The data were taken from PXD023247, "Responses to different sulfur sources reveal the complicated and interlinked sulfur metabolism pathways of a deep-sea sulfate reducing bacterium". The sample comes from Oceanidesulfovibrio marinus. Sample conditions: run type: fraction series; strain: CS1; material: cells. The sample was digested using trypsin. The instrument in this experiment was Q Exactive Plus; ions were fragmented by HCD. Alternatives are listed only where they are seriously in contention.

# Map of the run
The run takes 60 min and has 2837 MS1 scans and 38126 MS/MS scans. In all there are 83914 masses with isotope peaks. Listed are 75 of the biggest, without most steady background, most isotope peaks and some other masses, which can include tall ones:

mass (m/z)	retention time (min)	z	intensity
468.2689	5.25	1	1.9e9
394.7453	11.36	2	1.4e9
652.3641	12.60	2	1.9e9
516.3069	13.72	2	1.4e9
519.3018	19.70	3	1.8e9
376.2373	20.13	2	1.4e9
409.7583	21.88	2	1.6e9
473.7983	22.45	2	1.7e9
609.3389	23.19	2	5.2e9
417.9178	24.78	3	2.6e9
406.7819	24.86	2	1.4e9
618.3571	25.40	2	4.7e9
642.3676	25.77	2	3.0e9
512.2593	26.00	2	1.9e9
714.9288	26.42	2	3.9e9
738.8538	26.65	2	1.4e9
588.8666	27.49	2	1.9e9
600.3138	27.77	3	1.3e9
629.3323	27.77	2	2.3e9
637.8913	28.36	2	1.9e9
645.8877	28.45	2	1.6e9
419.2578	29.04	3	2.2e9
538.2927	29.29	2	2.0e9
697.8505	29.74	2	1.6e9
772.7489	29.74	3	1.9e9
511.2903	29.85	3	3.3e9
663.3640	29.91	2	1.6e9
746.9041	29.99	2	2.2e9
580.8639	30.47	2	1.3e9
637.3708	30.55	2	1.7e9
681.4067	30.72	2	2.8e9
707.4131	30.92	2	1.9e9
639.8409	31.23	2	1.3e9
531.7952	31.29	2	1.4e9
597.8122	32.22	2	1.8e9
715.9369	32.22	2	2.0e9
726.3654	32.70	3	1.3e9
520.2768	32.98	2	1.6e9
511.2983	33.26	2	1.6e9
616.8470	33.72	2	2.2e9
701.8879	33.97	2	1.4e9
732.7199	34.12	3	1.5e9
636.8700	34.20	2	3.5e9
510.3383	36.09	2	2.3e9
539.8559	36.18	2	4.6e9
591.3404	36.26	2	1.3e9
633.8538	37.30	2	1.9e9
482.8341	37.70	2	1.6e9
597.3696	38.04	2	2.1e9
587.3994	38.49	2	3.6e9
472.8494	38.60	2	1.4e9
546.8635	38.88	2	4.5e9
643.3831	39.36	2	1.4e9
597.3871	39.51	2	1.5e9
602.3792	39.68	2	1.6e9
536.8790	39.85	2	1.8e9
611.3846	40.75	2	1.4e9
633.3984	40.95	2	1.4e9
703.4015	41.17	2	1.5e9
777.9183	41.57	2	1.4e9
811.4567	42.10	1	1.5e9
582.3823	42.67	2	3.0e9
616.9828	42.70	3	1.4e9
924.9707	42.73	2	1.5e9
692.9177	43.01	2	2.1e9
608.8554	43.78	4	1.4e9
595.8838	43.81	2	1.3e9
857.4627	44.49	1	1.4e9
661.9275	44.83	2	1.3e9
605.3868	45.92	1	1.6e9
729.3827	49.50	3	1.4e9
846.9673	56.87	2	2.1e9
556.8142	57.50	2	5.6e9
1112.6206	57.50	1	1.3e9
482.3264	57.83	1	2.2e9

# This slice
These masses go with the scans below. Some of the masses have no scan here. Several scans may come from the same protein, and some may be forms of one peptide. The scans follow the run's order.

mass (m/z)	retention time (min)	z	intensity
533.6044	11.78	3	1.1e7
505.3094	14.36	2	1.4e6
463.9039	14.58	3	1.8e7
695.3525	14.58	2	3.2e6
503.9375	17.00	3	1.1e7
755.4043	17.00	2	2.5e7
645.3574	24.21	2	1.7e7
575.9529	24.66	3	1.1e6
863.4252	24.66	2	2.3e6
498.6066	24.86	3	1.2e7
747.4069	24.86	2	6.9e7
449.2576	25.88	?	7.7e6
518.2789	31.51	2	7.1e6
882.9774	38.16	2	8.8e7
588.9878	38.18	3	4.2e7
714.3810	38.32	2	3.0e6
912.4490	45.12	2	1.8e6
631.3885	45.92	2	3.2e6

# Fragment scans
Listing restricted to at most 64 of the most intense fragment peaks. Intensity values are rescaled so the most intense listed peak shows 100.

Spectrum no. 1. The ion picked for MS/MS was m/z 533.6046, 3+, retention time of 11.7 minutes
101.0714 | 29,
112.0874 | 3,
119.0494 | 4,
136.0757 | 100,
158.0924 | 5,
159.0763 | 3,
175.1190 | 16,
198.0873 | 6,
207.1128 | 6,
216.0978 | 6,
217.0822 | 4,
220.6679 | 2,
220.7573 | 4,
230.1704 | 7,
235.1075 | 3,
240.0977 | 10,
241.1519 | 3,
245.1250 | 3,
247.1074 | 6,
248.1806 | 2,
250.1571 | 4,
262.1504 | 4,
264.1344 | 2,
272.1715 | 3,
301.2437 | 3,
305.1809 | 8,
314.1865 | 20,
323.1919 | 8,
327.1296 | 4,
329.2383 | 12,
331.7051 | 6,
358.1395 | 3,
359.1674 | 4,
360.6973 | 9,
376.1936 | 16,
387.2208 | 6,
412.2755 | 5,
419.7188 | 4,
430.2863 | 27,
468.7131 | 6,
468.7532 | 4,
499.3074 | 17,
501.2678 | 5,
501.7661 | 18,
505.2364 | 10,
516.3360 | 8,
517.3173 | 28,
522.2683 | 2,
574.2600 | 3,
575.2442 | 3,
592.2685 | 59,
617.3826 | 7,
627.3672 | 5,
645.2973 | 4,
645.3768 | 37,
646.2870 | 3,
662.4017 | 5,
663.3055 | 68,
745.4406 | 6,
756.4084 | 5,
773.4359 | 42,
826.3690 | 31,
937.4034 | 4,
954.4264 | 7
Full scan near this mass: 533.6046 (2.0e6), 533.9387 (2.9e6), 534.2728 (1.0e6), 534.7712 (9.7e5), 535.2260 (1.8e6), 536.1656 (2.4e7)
Ions assigned: no ion series assigned
Plausible peptides: unknown

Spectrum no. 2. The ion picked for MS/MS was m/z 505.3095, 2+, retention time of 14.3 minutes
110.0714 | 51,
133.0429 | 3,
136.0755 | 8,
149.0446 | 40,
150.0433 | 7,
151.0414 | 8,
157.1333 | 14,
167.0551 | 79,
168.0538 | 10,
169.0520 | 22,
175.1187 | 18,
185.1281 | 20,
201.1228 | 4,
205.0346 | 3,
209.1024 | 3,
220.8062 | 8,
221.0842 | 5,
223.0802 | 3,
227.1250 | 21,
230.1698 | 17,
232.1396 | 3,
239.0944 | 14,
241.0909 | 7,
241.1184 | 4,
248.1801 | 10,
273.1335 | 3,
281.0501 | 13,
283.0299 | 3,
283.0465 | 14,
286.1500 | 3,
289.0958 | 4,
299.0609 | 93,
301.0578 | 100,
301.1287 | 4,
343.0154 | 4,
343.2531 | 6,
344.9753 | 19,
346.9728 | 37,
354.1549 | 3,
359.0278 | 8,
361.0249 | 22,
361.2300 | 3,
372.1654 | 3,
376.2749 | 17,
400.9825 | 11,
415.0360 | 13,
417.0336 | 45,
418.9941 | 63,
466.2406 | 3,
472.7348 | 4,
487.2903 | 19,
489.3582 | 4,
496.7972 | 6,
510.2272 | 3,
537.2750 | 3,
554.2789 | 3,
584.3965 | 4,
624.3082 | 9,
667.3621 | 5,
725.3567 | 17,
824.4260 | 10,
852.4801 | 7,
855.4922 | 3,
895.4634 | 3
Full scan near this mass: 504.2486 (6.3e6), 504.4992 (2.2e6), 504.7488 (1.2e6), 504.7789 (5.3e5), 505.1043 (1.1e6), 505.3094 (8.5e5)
Ions assigned:
- 175.1187: y1
- 554.2789: y5
- 667.3621: y6
- 343.2531: b1
- 584.3965: b4
- 361.2300: b5++
- 496.7972: precursor-NH3++
- 110.0714: immonium H
- 230.1698: intact tag
Plausible peptides:
1. [+229.1629]-LLGAHNR	likely

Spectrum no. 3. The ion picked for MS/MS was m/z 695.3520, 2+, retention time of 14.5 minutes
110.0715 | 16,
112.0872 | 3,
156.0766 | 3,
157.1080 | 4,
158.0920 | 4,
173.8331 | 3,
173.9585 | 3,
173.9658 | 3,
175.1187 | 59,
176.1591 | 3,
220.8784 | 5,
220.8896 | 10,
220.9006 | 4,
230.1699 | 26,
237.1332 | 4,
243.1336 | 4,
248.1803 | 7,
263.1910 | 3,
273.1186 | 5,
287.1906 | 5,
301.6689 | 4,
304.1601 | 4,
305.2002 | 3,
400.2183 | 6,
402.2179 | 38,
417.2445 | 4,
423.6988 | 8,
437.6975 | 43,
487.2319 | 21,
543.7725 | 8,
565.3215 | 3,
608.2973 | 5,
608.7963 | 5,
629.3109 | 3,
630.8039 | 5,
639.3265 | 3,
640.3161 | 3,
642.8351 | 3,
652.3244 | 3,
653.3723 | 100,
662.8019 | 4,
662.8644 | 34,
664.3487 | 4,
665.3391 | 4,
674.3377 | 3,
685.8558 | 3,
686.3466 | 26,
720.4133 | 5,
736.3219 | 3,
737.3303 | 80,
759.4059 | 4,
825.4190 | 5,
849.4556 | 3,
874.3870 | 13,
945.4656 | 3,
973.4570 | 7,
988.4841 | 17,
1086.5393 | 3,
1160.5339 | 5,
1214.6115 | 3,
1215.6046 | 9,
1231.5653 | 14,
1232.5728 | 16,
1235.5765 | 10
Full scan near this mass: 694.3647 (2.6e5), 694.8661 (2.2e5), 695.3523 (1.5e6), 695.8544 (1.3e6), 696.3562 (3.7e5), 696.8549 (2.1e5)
Ions assigned:
- 175.1187: y1
- 304.1601: y2
- 417.2445: y3
- 653.3723: y5
- 825.4190: y7
- 988.4841: y8
- 287.1906: b1
- 402.2179: b2
- 737.3303: b5
- 874.3870: b6
- 437.6975: b6++
- 973.4570: b7
- 487.2319: b7++
- 1086.5393: b8
- 543.7725: b8++
- 608.2973: b9++
- 157.1080: y1-H2O
- 158.0920: y1-NH3
- 400.2183: y3-NH3
- 945.4656: a7
- 686.3466: precursor-H2O++
- 237.1332: internal-HV
- 243.1336: internal-IE
- 110.0715: immonium H
- 112.0872: immonium R-NH3
- 230.1699: intact tag
- 608.7963: b9++ isotope
Plausible peptides:
1. [+229.1629]-GDYGDHVIER	confident

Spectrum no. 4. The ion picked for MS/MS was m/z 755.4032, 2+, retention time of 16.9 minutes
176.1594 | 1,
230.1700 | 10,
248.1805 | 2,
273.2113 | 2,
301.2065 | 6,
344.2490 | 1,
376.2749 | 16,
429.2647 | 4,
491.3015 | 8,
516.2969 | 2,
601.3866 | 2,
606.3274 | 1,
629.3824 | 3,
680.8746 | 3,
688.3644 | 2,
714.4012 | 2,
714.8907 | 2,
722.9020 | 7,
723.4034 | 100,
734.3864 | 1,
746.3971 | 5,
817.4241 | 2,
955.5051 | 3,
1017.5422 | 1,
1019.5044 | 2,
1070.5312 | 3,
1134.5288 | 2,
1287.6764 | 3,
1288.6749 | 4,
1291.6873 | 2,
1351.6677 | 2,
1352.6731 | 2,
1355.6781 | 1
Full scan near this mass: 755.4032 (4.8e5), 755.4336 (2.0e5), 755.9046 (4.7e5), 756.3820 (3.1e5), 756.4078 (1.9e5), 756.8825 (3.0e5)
Ions assigned:
- 376.2749: y1
- 491.3015: y2
- 606.3274: y3
- 734.3864: y4
- 301.2065: b1
- 429.2647: b2
- 516.2969: b3
- 629.3824: b4
- 1019.5044: b7
- 1134.5288: b8
- 817.4241: y5-CH4SO
- 1017.5422: y7-CH4SO
- 955.5051: b7-CH4SO
- 1070.5312: b8-CH4SO
- 273.2113: a1
- 601.3866: a4
- 723.4034: precursor-CH4SO++
- 746.3971: precursor-H2O++
- 230.1700: intact tag
Plausible peptides:
1. [+229.1629]-AQSLM[+15.9949]QDDK[+229.1629]	confident

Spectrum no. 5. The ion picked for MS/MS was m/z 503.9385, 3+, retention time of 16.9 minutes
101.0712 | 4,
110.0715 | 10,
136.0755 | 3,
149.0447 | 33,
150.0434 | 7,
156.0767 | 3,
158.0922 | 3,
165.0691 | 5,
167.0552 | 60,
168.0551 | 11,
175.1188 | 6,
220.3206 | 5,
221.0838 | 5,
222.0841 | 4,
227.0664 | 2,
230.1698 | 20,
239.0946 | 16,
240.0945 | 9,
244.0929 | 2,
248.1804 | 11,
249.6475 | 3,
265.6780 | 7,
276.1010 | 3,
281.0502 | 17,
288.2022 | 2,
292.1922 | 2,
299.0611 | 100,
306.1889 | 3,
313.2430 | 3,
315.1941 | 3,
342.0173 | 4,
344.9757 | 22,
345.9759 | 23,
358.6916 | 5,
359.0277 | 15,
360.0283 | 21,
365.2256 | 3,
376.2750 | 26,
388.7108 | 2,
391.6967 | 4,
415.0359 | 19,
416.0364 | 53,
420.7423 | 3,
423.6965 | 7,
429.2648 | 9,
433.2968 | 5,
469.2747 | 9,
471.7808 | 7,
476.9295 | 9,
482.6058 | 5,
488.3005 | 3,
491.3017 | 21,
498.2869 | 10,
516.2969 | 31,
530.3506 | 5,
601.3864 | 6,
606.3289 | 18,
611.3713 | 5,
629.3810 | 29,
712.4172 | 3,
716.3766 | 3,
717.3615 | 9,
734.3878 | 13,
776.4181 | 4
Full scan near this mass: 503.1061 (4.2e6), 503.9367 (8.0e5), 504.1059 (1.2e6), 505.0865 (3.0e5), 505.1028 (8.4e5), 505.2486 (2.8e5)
The same neutral mass as scan 4, at another charge and at about the same time. The peaks in common include scan 4's b2, b3, b4, y1, y2, y3 and y4.
Ions assigned:
- 376.2750: y1
- 491.3017: y2
- 606.3289: y3
- 734.3878: y4
- 429.2648: b2
- 516.2969: b3
- 629.3810: b4
- 776.4181: b5
- 716.3766: y4-H2O
- 717.3615: y4-NH3
- 358.6916: y4-H2O++
- 498.2869: b3-H2O
- 611.3713: b4-H2O
- 712.4172: b5-CH4SO
- 488.3005: a3
- 601.3864: a4
- 482.6058: precursor-CH4SO+++
- 101.0712: immonium Q
- 230.1698: intact tag
Plausible peptides:
1. [+229.1629]-AQSLM[+15.9949]QDDK[+229.1629]	confident

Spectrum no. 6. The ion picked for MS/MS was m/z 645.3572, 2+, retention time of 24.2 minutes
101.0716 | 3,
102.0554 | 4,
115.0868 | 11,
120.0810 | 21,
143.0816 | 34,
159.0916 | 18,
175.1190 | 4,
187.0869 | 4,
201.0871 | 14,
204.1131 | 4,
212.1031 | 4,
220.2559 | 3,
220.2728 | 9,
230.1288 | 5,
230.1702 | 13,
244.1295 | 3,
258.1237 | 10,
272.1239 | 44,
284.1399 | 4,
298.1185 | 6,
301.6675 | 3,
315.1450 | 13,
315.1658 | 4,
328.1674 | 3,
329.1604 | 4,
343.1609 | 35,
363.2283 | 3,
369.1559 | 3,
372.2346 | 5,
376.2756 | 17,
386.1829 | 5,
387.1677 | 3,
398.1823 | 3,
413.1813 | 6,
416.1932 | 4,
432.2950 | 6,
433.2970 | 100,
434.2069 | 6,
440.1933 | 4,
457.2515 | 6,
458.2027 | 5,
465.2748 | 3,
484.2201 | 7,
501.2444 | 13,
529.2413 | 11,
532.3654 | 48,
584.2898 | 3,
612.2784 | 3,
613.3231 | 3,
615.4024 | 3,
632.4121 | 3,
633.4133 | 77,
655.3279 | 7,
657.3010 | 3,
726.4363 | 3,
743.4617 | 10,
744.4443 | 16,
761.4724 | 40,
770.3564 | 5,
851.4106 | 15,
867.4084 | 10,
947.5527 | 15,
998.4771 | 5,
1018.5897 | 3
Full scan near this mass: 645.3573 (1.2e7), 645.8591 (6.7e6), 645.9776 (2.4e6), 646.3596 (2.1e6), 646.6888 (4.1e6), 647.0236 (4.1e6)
Ions assigned:
- 376.2756: y1
- 433.2970: y2
- 532.3654: y3
- 633.4133: y4
- 761.4724: y5
- 947.5527: y6
- 1018.5897: y7
- 143.0816: b2
- 272.1239: b3
- 343.1609: b4
- 529.2413: b5
- 657.3010: b6
- 615.4024: y4-H2O
- 743.4617: y5-H2O
- 744.4443: y5-NH3
- 372.2346: y5-H2O++
- 465.2748: y6-H2O++
- 115.0868: a2
- 244.1295: a3
- 315.1658: a4
- 501.2444: a5
- 201.0871: internal-AE
- 230.1288: internal-AW-CO
- 258.1237: internal-AW
- 315.1450: internal-WQ
- 369.1559: internal-EAW-H2O
- 386.1829: internal-AWQ
- 387.1677: internal-EAW
- 398.1823: internal-WQT-H2O
- 416.1932: internal-WQT
- 458.2027: internal-AEAW
- 101.0716: immonium Q
- 102.0554: immonium E
- 159.0916: immonium W
- 230.1702: intact tag
Plausible peptides:
1. AAEAWQTVGK[+229.1629]	confident

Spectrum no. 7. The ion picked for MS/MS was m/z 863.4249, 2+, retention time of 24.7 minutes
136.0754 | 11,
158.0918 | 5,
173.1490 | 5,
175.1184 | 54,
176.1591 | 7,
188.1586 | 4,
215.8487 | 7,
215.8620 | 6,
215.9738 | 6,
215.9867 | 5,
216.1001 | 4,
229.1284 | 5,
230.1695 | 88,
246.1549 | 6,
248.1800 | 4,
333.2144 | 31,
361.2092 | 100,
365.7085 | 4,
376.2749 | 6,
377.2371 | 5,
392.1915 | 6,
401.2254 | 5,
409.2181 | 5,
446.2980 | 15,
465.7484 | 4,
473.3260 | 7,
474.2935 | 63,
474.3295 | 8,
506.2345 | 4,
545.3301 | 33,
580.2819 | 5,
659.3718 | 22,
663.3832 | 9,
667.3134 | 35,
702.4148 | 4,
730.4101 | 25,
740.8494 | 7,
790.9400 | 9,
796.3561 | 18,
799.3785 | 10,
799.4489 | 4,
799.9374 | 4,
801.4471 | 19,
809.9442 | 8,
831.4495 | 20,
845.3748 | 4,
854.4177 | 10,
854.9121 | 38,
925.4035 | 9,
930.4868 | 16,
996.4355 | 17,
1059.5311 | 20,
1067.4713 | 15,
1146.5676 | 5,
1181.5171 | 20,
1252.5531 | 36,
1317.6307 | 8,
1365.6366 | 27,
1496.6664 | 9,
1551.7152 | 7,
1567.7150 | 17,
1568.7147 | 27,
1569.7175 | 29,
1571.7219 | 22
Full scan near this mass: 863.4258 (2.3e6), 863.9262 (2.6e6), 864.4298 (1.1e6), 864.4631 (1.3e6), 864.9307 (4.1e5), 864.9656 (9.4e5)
Ions assigned:
- 175.1184: y1
- 246.1549: y2
- 409.2181: y3
- 580.2819: y5
- 667.3134: y6
- 796.3561: y7
- 925.4035: y8
- 996.4355: y9
- 1067.4713: y10
- 1181.5171: y11
- 1252.5531: y12
- 1365.6366: y13
- 361.2092: b1
- 474.2935: b2
- 545.3301: b3
- 659.3718: b4
- 730.4101: b5
- 801.4471: b6
- 930.4868: b7
- 1059.5311: b8
- 1146.5676: b9
- 1317.6307: b11
- 1551.7152: b13
- 158.0918: y1-NH3
- 229.1284: y2-NH3
- 392.1915: y3-NH3
- 506.2345: y4-NH3
- 333.2144: a1
- 446.2980: a2
- 702.4148: a5
- 854.4177: precursor-H2O++
- 854.9121: precursor-NH3++
- 136.0754: immonium Y
- 230.1695: intact tag
Plausible peptides:
1. [+229.1629]-MIANAAEESGNYAR	confident

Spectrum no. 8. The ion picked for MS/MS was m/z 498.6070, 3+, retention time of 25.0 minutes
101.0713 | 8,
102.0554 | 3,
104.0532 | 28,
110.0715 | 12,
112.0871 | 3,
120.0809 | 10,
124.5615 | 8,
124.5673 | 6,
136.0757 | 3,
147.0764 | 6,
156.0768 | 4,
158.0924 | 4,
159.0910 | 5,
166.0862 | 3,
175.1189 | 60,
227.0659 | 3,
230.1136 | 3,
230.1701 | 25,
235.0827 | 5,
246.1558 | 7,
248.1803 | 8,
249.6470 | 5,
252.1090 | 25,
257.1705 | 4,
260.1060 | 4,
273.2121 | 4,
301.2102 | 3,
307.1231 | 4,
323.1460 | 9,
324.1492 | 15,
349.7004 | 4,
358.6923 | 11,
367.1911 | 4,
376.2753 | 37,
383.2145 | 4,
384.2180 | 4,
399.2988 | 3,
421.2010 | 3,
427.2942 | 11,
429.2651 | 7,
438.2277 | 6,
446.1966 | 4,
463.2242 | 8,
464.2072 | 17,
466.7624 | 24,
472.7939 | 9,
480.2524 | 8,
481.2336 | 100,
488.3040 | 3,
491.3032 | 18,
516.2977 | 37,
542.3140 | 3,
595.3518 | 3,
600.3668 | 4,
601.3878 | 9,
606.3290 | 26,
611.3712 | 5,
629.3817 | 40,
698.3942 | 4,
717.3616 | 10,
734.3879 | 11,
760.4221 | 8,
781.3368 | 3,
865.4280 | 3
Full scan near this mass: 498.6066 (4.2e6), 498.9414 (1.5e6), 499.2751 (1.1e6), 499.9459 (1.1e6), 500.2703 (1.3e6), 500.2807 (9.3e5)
Relative to scan 4, this peptide measures about 15.99 Da lighter. Recurring here: that scan's b1, b2, b3, b4, y1, y2, y3 and y4.
Ions assigned:
- 376.2753: y1
- 491.3032: y2
- 246.1558: y2++
- 606.3290: y3
- 734.3879: y4
- 865.4280: y5
- 301.2102: b1
- 429.2651: b2
- 516.2977: b3
- 629.3817: b4
- 760.4221: b5
- 717.3616: y4-NH3
- 358.6923: y4-H2O++
- 611.3712: b4-H2O
- 273.2121: a1
- 488.3040: a3
- 601.3878: a4
- 101.0713: immonium Q
- 104.0532: immonium M
- 230.1701: intact tag
Plausible peptides:
1. [+229.1629]-AQSLMQDDK[+229.1629]	confident

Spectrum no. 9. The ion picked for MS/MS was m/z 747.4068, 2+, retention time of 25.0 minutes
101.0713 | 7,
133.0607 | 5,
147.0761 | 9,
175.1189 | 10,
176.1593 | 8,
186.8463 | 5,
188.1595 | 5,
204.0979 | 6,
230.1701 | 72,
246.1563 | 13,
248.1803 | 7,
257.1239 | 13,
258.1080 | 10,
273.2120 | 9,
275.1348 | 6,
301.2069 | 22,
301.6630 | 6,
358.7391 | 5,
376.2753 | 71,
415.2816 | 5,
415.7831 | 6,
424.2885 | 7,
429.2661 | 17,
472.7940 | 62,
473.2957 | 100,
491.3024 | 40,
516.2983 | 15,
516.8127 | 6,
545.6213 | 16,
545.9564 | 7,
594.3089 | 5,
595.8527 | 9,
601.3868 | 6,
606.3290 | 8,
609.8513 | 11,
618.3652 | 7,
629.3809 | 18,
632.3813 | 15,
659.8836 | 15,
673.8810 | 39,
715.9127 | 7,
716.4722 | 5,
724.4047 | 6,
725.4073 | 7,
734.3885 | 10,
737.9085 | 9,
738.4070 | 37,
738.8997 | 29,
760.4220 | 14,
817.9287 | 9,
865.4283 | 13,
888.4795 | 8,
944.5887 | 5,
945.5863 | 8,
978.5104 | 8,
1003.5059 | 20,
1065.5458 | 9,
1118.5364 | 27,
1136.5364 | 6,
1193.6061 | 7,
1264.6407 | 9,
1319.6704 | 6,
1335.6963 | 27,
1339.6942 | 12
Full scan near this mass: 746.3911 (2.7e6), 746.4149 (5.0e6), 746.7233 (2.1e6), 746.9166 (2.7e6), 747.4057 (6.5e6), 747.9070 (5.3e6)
Same neutral mass as scan 8, at another charge and at about the same time. Shared peaks include scan 8's b3, b4, b5, y1, y2, y3, y4 and y5.
Ions assigned:
- 376.2753: y1
- 491.3024: y2
- 606.3290: y3
- 734.3885: y4
- 865.4283: y5
- 978.5104: y6
- 1065.5458: y7
- 1193.6061: y8
- 301.2069: b1
- 429.2661: b2
- 516.2983: b3
- 629.3809: b4
- 760.4220: b5
- 888.4795: b6
- 1003.5059: b7
- 1118.5364: b8
- 473.2957: y2-H2O
- 273.2120: a1
- 601.3868: a4
- 738.4070: precursor-H2O++
- 101.0713: immonium Q
- 230.1701: intact tag
Plausible peptides:
1. [+229.1629]-AQSLMQDDK[+229.1629]	confident

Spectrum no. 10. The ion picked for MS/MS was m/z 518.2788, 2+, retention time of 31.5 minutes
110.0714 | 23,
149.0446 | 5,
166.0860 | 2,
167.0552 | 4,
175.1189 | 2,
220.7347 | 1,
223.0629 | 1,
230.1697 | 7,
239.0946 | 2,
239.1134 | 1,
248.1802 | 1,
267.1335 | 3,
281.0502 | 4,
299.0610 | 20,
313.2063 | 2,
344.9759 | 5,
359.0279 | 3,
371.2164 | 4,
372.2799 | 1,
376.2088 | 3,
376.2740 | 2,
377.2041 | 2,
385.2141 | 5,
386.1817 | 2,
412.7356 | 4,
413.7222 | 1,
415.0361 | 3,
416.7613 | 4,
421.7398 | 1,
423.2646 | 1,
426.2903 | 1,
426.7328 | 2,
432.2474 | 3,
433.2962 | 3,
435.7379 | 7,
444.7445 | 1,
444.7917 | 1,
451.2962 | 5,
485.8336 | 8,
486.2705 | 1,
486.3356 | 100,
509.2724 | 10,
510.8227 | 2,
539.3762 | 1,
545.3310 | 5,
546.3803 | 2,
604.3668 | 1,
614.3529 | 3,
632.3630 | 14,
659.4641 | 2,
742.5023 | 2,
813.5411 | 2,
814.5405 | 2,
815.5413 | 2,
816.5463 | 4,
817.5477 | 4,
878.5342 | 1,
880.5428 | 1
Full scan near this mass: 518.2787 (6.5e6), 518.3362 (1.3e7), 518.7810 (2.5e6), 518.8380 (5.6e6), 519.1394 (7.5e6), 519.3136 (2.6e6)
Ions assigned:
- 166.0860: y1
- 267.1335: y2
- 432.2474: b2
- 545.3310: b3
- 632.3630: b4
- 385.2141: b5++
- 435.7379: b6++
- 386.1817: y3-H2O
- 614.3529: b4-H2O
- 376.2088: b5-H2O++
- 426.7328: b6-H2O++
- 604.3668: a4
- 509.2724: precursor-H2O++
- 110.0714: immonium H
- 230.1697: intact tag
Plausible peptides:
1. [+229.1629]-AMLSHTF	probable

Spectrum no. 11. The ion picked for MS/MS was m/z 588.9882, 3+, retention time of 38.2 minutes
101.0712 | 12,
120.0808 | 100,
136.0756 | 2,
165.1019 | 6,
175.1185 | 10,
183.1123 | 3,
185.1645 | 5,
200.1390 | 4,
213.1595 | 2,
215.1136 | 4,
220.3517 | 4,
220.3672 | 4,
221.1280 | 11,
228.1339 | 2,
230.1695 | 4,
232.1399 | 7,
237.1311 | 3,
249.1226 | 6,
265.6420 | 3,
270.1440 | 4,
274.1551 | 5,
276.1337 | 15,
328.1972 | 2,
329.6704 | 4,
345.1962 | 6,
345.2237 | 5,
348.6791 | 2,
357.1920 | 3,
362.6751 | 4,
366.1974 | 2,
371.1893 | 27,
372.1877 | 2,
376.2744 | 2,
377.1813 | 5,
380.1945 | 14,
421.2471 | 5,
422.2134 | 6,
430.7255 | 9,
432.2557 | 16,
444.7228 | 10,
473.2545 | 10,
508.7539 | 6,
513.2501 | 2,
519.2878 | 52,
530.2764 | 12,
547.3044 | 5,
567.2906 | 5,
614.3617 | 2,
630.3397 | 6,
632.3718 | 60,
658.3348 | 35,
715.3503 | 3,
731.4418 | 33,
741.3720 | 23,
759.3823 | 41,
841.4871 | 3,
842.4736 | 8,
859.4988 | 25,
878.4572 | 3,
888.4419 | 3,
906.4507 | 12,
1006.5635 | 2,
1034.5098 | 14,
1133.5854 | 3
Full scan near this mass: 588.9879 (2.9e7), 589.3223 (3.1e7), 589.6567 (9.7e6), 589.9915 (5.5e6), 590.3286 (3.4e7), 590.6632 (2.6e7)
Ions assigned:
- 175.1185: y1
- 232.1399: y2
- 345.2237: y3
- 432.2557: y4
- 519.2878: y5
- 632.3718: y6
- 731.4418: y7
- 859.4988: y8
- 1006.5635: y9
- 345.1962: b1
- 473.2545: b2
- 530.2764: b3
- 658.3348: b4
- 759.3823: b5
- 906.4507: b6
- 1034.5098: b7
- 1133.5854: b8
- 215.1136: y2-NH3
- 328.1972: y3-NH3
- 614.3617: y6-H2O
- 841.4871: y8-H2O
- 842.4736: y8-NH3
- 421.2471: y8-H2O++
- 513.2501: b3-NH3
- 741.3720: b5-H2O
- 888.4419: b6-H2O
- 630.3397: a4
- 878.4572: a6
- 185.1645: internal-VI-CO
- 200.1390: internal-QV-CO
- 213.1595: internal-VI
- 221.1280: internal-TF-CO
- 228.1339: internal-QV
- 249.1226: internal-TF
- 276.1337: internal-FQ
- 377.1813: internal-QTF
- 101.0712: immonium Q
- 120.0808: immonium F
- 230.1695: intact tag
Plausible peptides:
1. [+229.1629]-DQGQTFQVISSIGR	confident

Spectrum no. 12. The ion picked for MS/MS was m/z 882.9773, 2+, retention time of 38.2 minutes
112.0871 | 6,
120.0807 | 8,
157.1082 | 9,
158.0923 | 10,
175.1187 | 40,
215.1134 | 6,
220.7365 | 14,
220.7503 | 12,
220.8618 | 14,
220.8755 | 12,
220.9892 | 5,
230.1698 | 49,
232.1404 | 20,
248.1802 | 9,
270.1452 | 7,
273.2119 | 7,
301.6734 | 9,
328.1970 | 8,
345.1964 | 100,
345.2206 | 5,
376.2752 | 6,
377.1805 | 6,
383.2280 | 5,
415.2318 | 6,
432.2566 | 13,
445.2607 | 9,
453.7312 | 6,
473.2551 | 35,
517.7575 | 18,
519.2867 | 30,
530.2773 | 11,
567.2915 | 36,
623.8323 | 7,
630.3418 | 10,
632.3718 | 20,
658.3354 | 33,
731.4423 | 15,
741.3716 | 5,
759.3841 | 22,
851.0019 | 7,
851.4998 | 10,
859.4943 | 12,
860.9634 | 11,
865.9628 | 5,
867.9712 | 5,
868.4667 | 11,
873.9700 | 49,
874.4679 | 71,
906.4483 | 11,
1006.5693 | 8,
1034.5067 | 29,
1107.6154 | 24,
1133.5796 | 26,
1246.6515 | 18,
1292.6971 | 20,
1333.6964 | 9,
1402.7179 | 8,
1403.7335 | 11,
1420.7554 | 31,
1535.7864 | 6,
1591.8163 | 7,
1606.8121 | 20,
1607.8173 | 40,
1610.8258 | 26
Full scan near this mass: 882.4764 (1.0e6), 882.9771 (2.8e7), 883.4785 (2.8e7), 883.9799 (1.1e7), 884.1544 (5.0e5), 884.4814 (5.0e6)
The same neutral mass as scan 11, at another charge and at about the same time. Recurring here: scan 11's y2, y3, y4, y5, y6, y7, y8 and y9.
Ions assigned:
- 175.1187: y1
- 232.1404: y2
- 345.2206: y3
- 432.2566: y4
- 519.2867: y5
- 632.3718: y6
- 731.4423: y7
- 859.4943: y8
- 1006.5693: y9
- 1107.6154: y10
- 1292.6971: y12
- 345.1964: b1
- 473.2551: b2
- 530.2773: b3
- 658.3354: b4
- 759.3841: b5
- 906.4483: b6
- 1034.5067: b7
- 1133.5796: b8
- 1246.6515: b9
- 1333.6964: b10
- 157.1082: y1-H2O
- 158.0923: y1-NH3
- 215.1134: y2-NH3
- 328.1970: y3-NH3
- 415.2318: y4-NH3
- 1403.7335: y13-NH3
- 741.3716: b5-H2O
- 1402.7179: b11-H2O
- 445.2607: a2
- 630.3418: a4
- 873.9700: precursor-H2O++
- 874.4679: precursor-NH3++
- 377.1805: internal-QTF
- 112.0871: immonium R-NH3
- 120.0807: immonium F
- 230.1698: intact tag
Plausible peptides:
1. [+229.1629]-DQGQTFQVISSIGR	confident

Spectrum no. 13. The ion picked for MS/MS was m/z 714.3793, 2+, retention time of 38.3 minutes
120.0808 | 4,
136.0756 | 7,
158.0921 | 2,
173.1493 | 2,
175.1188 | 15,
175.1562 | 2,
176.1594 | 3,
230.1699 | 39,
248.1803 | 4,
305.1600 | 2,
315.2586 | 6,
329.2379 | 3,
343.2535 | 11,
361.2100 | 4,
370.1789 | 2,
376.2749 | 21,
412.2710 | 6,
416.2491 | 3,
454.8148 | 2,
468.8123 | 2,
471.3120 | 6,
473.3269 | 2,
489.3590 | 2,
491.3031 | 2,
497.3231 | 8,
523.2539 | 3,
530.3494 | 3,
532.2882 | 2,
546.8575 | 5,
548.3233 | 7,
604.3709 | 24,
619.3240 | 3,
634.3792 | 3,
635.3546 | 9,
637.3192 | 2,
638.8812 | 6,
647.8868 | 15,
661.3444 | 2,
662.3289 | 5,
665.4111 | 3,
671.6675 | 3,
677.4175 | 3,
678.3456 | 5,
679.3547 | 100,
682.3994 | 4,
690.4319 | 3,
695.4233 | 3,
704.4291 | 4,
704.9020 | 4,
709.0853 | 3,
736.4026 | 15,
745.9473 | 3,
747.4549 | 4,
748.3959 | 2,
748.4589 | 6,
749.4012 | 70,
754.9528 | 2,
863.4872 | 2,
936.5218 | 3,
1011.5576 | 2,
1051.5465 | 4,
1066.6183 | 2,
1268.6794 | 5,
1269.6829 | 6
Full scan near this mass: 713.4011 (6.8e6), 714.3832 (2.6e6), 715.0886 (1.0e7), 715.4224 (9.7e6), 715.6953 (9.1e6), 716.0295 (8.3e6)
Ions assigned:
- 175.1188: y1
- 679.3547: y5
- 343.2535: b1
- 471.3120: b2
- 634.3792: b3
- 749.4012: b4
- 158.0921: y1-NH3
- 305.1600: y2-NH3
- 662.3289: y5-NH3
- 315.2586: a1
- 120.0808: immonium F
- 136.0756: immonium Y
- 230.1699: intact tag
Plausible peptides:
1. [+229.1629]-IQYDPPYFR	possible
Likely also present: [+229.1629]-RPVIQIGVDSITSGDK[+229.1629], charge 3, m/z 715.09; its peaks: y1 376.2749, y2 491.3031, y3 548.3233, y4 635.3546, y5 736.4026, y7 936.5218, y8 1051.5465

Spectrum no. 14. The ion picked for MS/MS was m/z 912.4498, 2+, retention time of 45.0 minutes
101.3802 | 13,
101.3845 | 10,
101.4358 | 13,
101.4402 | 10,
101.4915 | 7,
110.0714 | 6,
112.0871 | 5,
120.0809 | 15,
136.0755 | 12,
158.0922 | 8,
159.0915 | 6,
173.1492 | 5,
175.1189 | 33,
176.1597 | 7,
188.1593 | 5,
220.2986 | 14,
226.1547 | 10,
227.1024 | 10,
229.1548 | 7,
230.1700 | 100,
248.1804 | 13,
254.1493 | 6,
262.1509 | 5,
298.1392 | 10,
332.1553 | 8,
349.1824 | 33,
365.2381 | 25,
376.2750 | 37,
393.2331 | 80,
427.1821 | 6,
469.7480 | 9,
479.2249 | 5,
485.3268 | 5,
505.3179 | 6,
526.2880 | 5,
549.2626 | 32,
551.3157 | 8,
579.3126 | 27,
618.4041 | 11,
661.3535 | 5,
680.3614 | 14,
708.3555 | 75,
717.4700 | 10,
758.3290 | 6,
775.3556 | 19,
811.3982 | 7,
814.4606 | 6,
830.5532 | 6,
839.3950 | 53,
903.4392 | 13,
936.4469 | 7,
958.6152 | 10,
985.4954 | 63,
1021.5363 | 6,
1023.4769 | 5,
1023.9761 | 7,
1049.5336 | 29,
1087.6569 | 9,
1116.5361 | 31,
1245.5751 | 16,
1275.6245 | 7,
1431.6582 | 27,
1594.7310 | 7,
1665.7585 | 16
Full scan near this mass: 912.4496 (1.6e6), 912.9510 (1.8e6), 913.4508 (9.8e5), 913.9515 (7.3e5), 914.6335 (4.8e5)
Ions assigned:
- 175.1189: y1
- 262.1509: y2
- 349.1824: y3
- 549.2626: y5
- 775.3556: y7
- 985.4954: y9
- 1116.5361: y10
- 1245.5751: y11
- 1431.6582: y12
- 393.2331: b1
- 579.3126: b2
- 708.3555: b3
- 839.3950: b4
- 936.4469: b5
- 1049.5336: b6
- 1275.6245: b8
- 158.0922: y1-NH3
- 332.1553: y3-NH3
- 758.3290: y7-NH3
- 365.2381: a1
- 551.3157: a2
- 680.3614: a3
- 811.3982: a4
- 1021.5363: a6
- 903.4392: precursor-H2O++
- 227.1024: internal-PE
- 298.1392: internal-PEA
- 427.1821: internal-PEAE
- 112.0871: immonium R-NH3
- 136.0755: immonium Y
- 159.0915: immonium W
- 230.1700: intact tag
Plausible peptides:
1. [+229.1629]-YWEMPLPEAESSR	confident

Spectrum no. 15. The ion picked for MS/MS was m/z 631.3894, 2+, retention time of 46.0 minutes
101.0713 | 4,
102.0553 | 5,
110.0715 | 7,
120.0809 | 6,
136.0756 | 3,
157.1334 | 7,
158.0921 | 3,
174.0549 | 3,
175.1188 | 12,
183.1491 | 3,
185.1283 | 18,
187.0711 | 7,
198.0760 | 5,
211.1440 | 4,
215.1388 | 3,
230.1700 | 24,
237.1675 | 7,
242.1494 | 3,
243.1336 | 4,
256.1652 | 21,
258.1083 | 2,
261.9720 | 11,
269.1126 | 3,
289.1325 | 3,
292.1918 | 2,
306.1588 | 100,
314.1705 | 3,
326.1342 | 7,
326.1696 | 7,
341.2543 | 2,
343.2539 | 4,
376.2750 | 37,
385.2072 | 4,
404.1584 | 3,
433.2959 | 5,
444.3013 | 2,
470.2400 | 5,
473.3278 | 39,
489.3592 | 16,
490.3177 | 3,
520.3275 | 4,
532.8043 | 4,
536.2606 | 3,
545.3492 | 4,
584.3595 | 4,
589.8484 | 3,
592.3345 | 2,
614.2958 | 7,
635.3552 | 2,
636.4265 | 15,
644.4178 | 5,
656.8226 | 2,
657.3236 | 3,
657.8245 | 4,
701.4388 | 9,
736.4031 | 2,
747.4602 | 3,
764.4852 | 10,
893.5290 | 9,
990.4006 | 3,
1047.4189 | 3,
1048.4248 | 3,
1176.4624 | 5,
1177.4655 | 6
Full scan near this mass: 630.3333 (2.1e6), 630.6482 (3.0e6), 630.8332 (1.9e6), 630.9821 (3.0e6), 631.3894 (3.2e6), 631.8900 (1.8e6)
Ions assigned:
- 376.2750: y1
- 489.3592: y2
- 636.4265: y3
- 764.4852: y4
- 893.5290: y5
- 185.1283: b2
- 256.1652: b3
- 747.4602: y4-NH3
- 157.1334: a2
- 314.1705: internal-ALE
- 385.2072: internal-AALE
- 101.0713: immonium Q
- 102.0553: immonium E
- 120.0809: immonium F
- 230.1700: intact tag
Plausible peptides:
1. IAALEQFLK[+229.1629]	confident

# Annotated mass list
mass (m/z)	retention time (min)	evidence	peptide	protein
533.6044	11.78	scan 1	unassigned	-
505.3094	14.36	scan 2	[+229.1629]-LLGAHNR (uncertain)	murD, if the peptide is right
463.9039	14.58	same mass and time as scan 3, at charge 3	[+229.1629]-GDYGDHVIER	Uncharacterized protein (A0ABX6NKQ1)
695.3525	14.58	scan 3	[+229.1629]-GDYGDHVIER	Uncharacterized protein (A0ABX6NKQ1)
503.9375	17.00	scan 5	[+229.1629]-AQSLM[+15.9949]QDDK[+229.1629]	Ancillary SecYEG translocon subunit (A0A6P1ZG37)
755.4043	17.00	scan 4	[+229.1629]-AQSLM[+15.9949]QDDK[+229.1629]	Ancillary SecYEG translocon subunit (A0A6P1ZG37)
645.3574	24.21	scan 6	AAEAWQTVGK[+229.1629]	Ancillary SecYEG translocon subunit (A0A6P1ZG37)
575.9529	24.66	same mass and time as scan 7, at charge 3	[+229.1629]-MIANAAEESGNYAR	Ancillary SecYEG translocon subunit (A0A6P1ZG37)
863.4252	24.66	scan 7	[+229.1629]-MIANAAEESGNYAR	Ancillary SecYEG translocon subunit (A0A6P1ZG37)
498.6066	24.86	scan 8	[+229.1629]-AQSLMQDDK[+229.1629]	Ancillary SecYEG translocon subunit (A0A6P1ZG37)
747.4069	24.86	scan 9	[+229.1629]-AQSLMQDDK[+229.1629]	Ancillary SecYEG translocon subunit (A0A6P1ZG37)
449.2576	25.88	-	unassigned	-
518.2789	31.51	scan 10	[+229.1629]-AMLSHTF	Uncharacterized protein (A0ABX6NKQ1)
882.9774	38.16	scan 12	[+229.1629]-DQGQTFQVISSIGR	Ancillary SecYEG translocon subunit (A0A6P1ZG37)
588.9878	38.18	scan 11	[+229.1629]-DQGQTFQVISSIGR	Ancillary SecYEG translocon subunit (A0A6P1ZG37)
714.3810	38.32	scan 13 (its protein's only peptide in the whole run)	[+229.1629]-IQYDPPYFR (uncertain)	Secreted protein (A0ABX6NHZ5), if the peptide is right (rests on one peptide)
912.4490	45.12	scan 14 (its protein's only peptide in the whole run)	[+229.1629]-YWEMPLPEAESSR	asnB (rests on one peptide)
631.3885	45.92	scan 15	IAALEQFLK[+229.1629]	Ancillary SecYEG translocon subunit (A0A6P1ZG37)

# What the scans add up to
- Scans 3 and 10: 2 peptides of Uncharacterized protein (E8L03_06230, A0ABX6NKQ1). These scans cover residues 142-148 and 227-236 of its 390 residues.
- Scans 4, 5, 6, 7, 8, 9, 11, 12 and 15: 5 peptides of Ancillary SecYEG translocon subunit (DQK91_13370, A0A6P1ZG37). These scans cover residues 97-105, 132-164 and 190-203 of its 238 residues.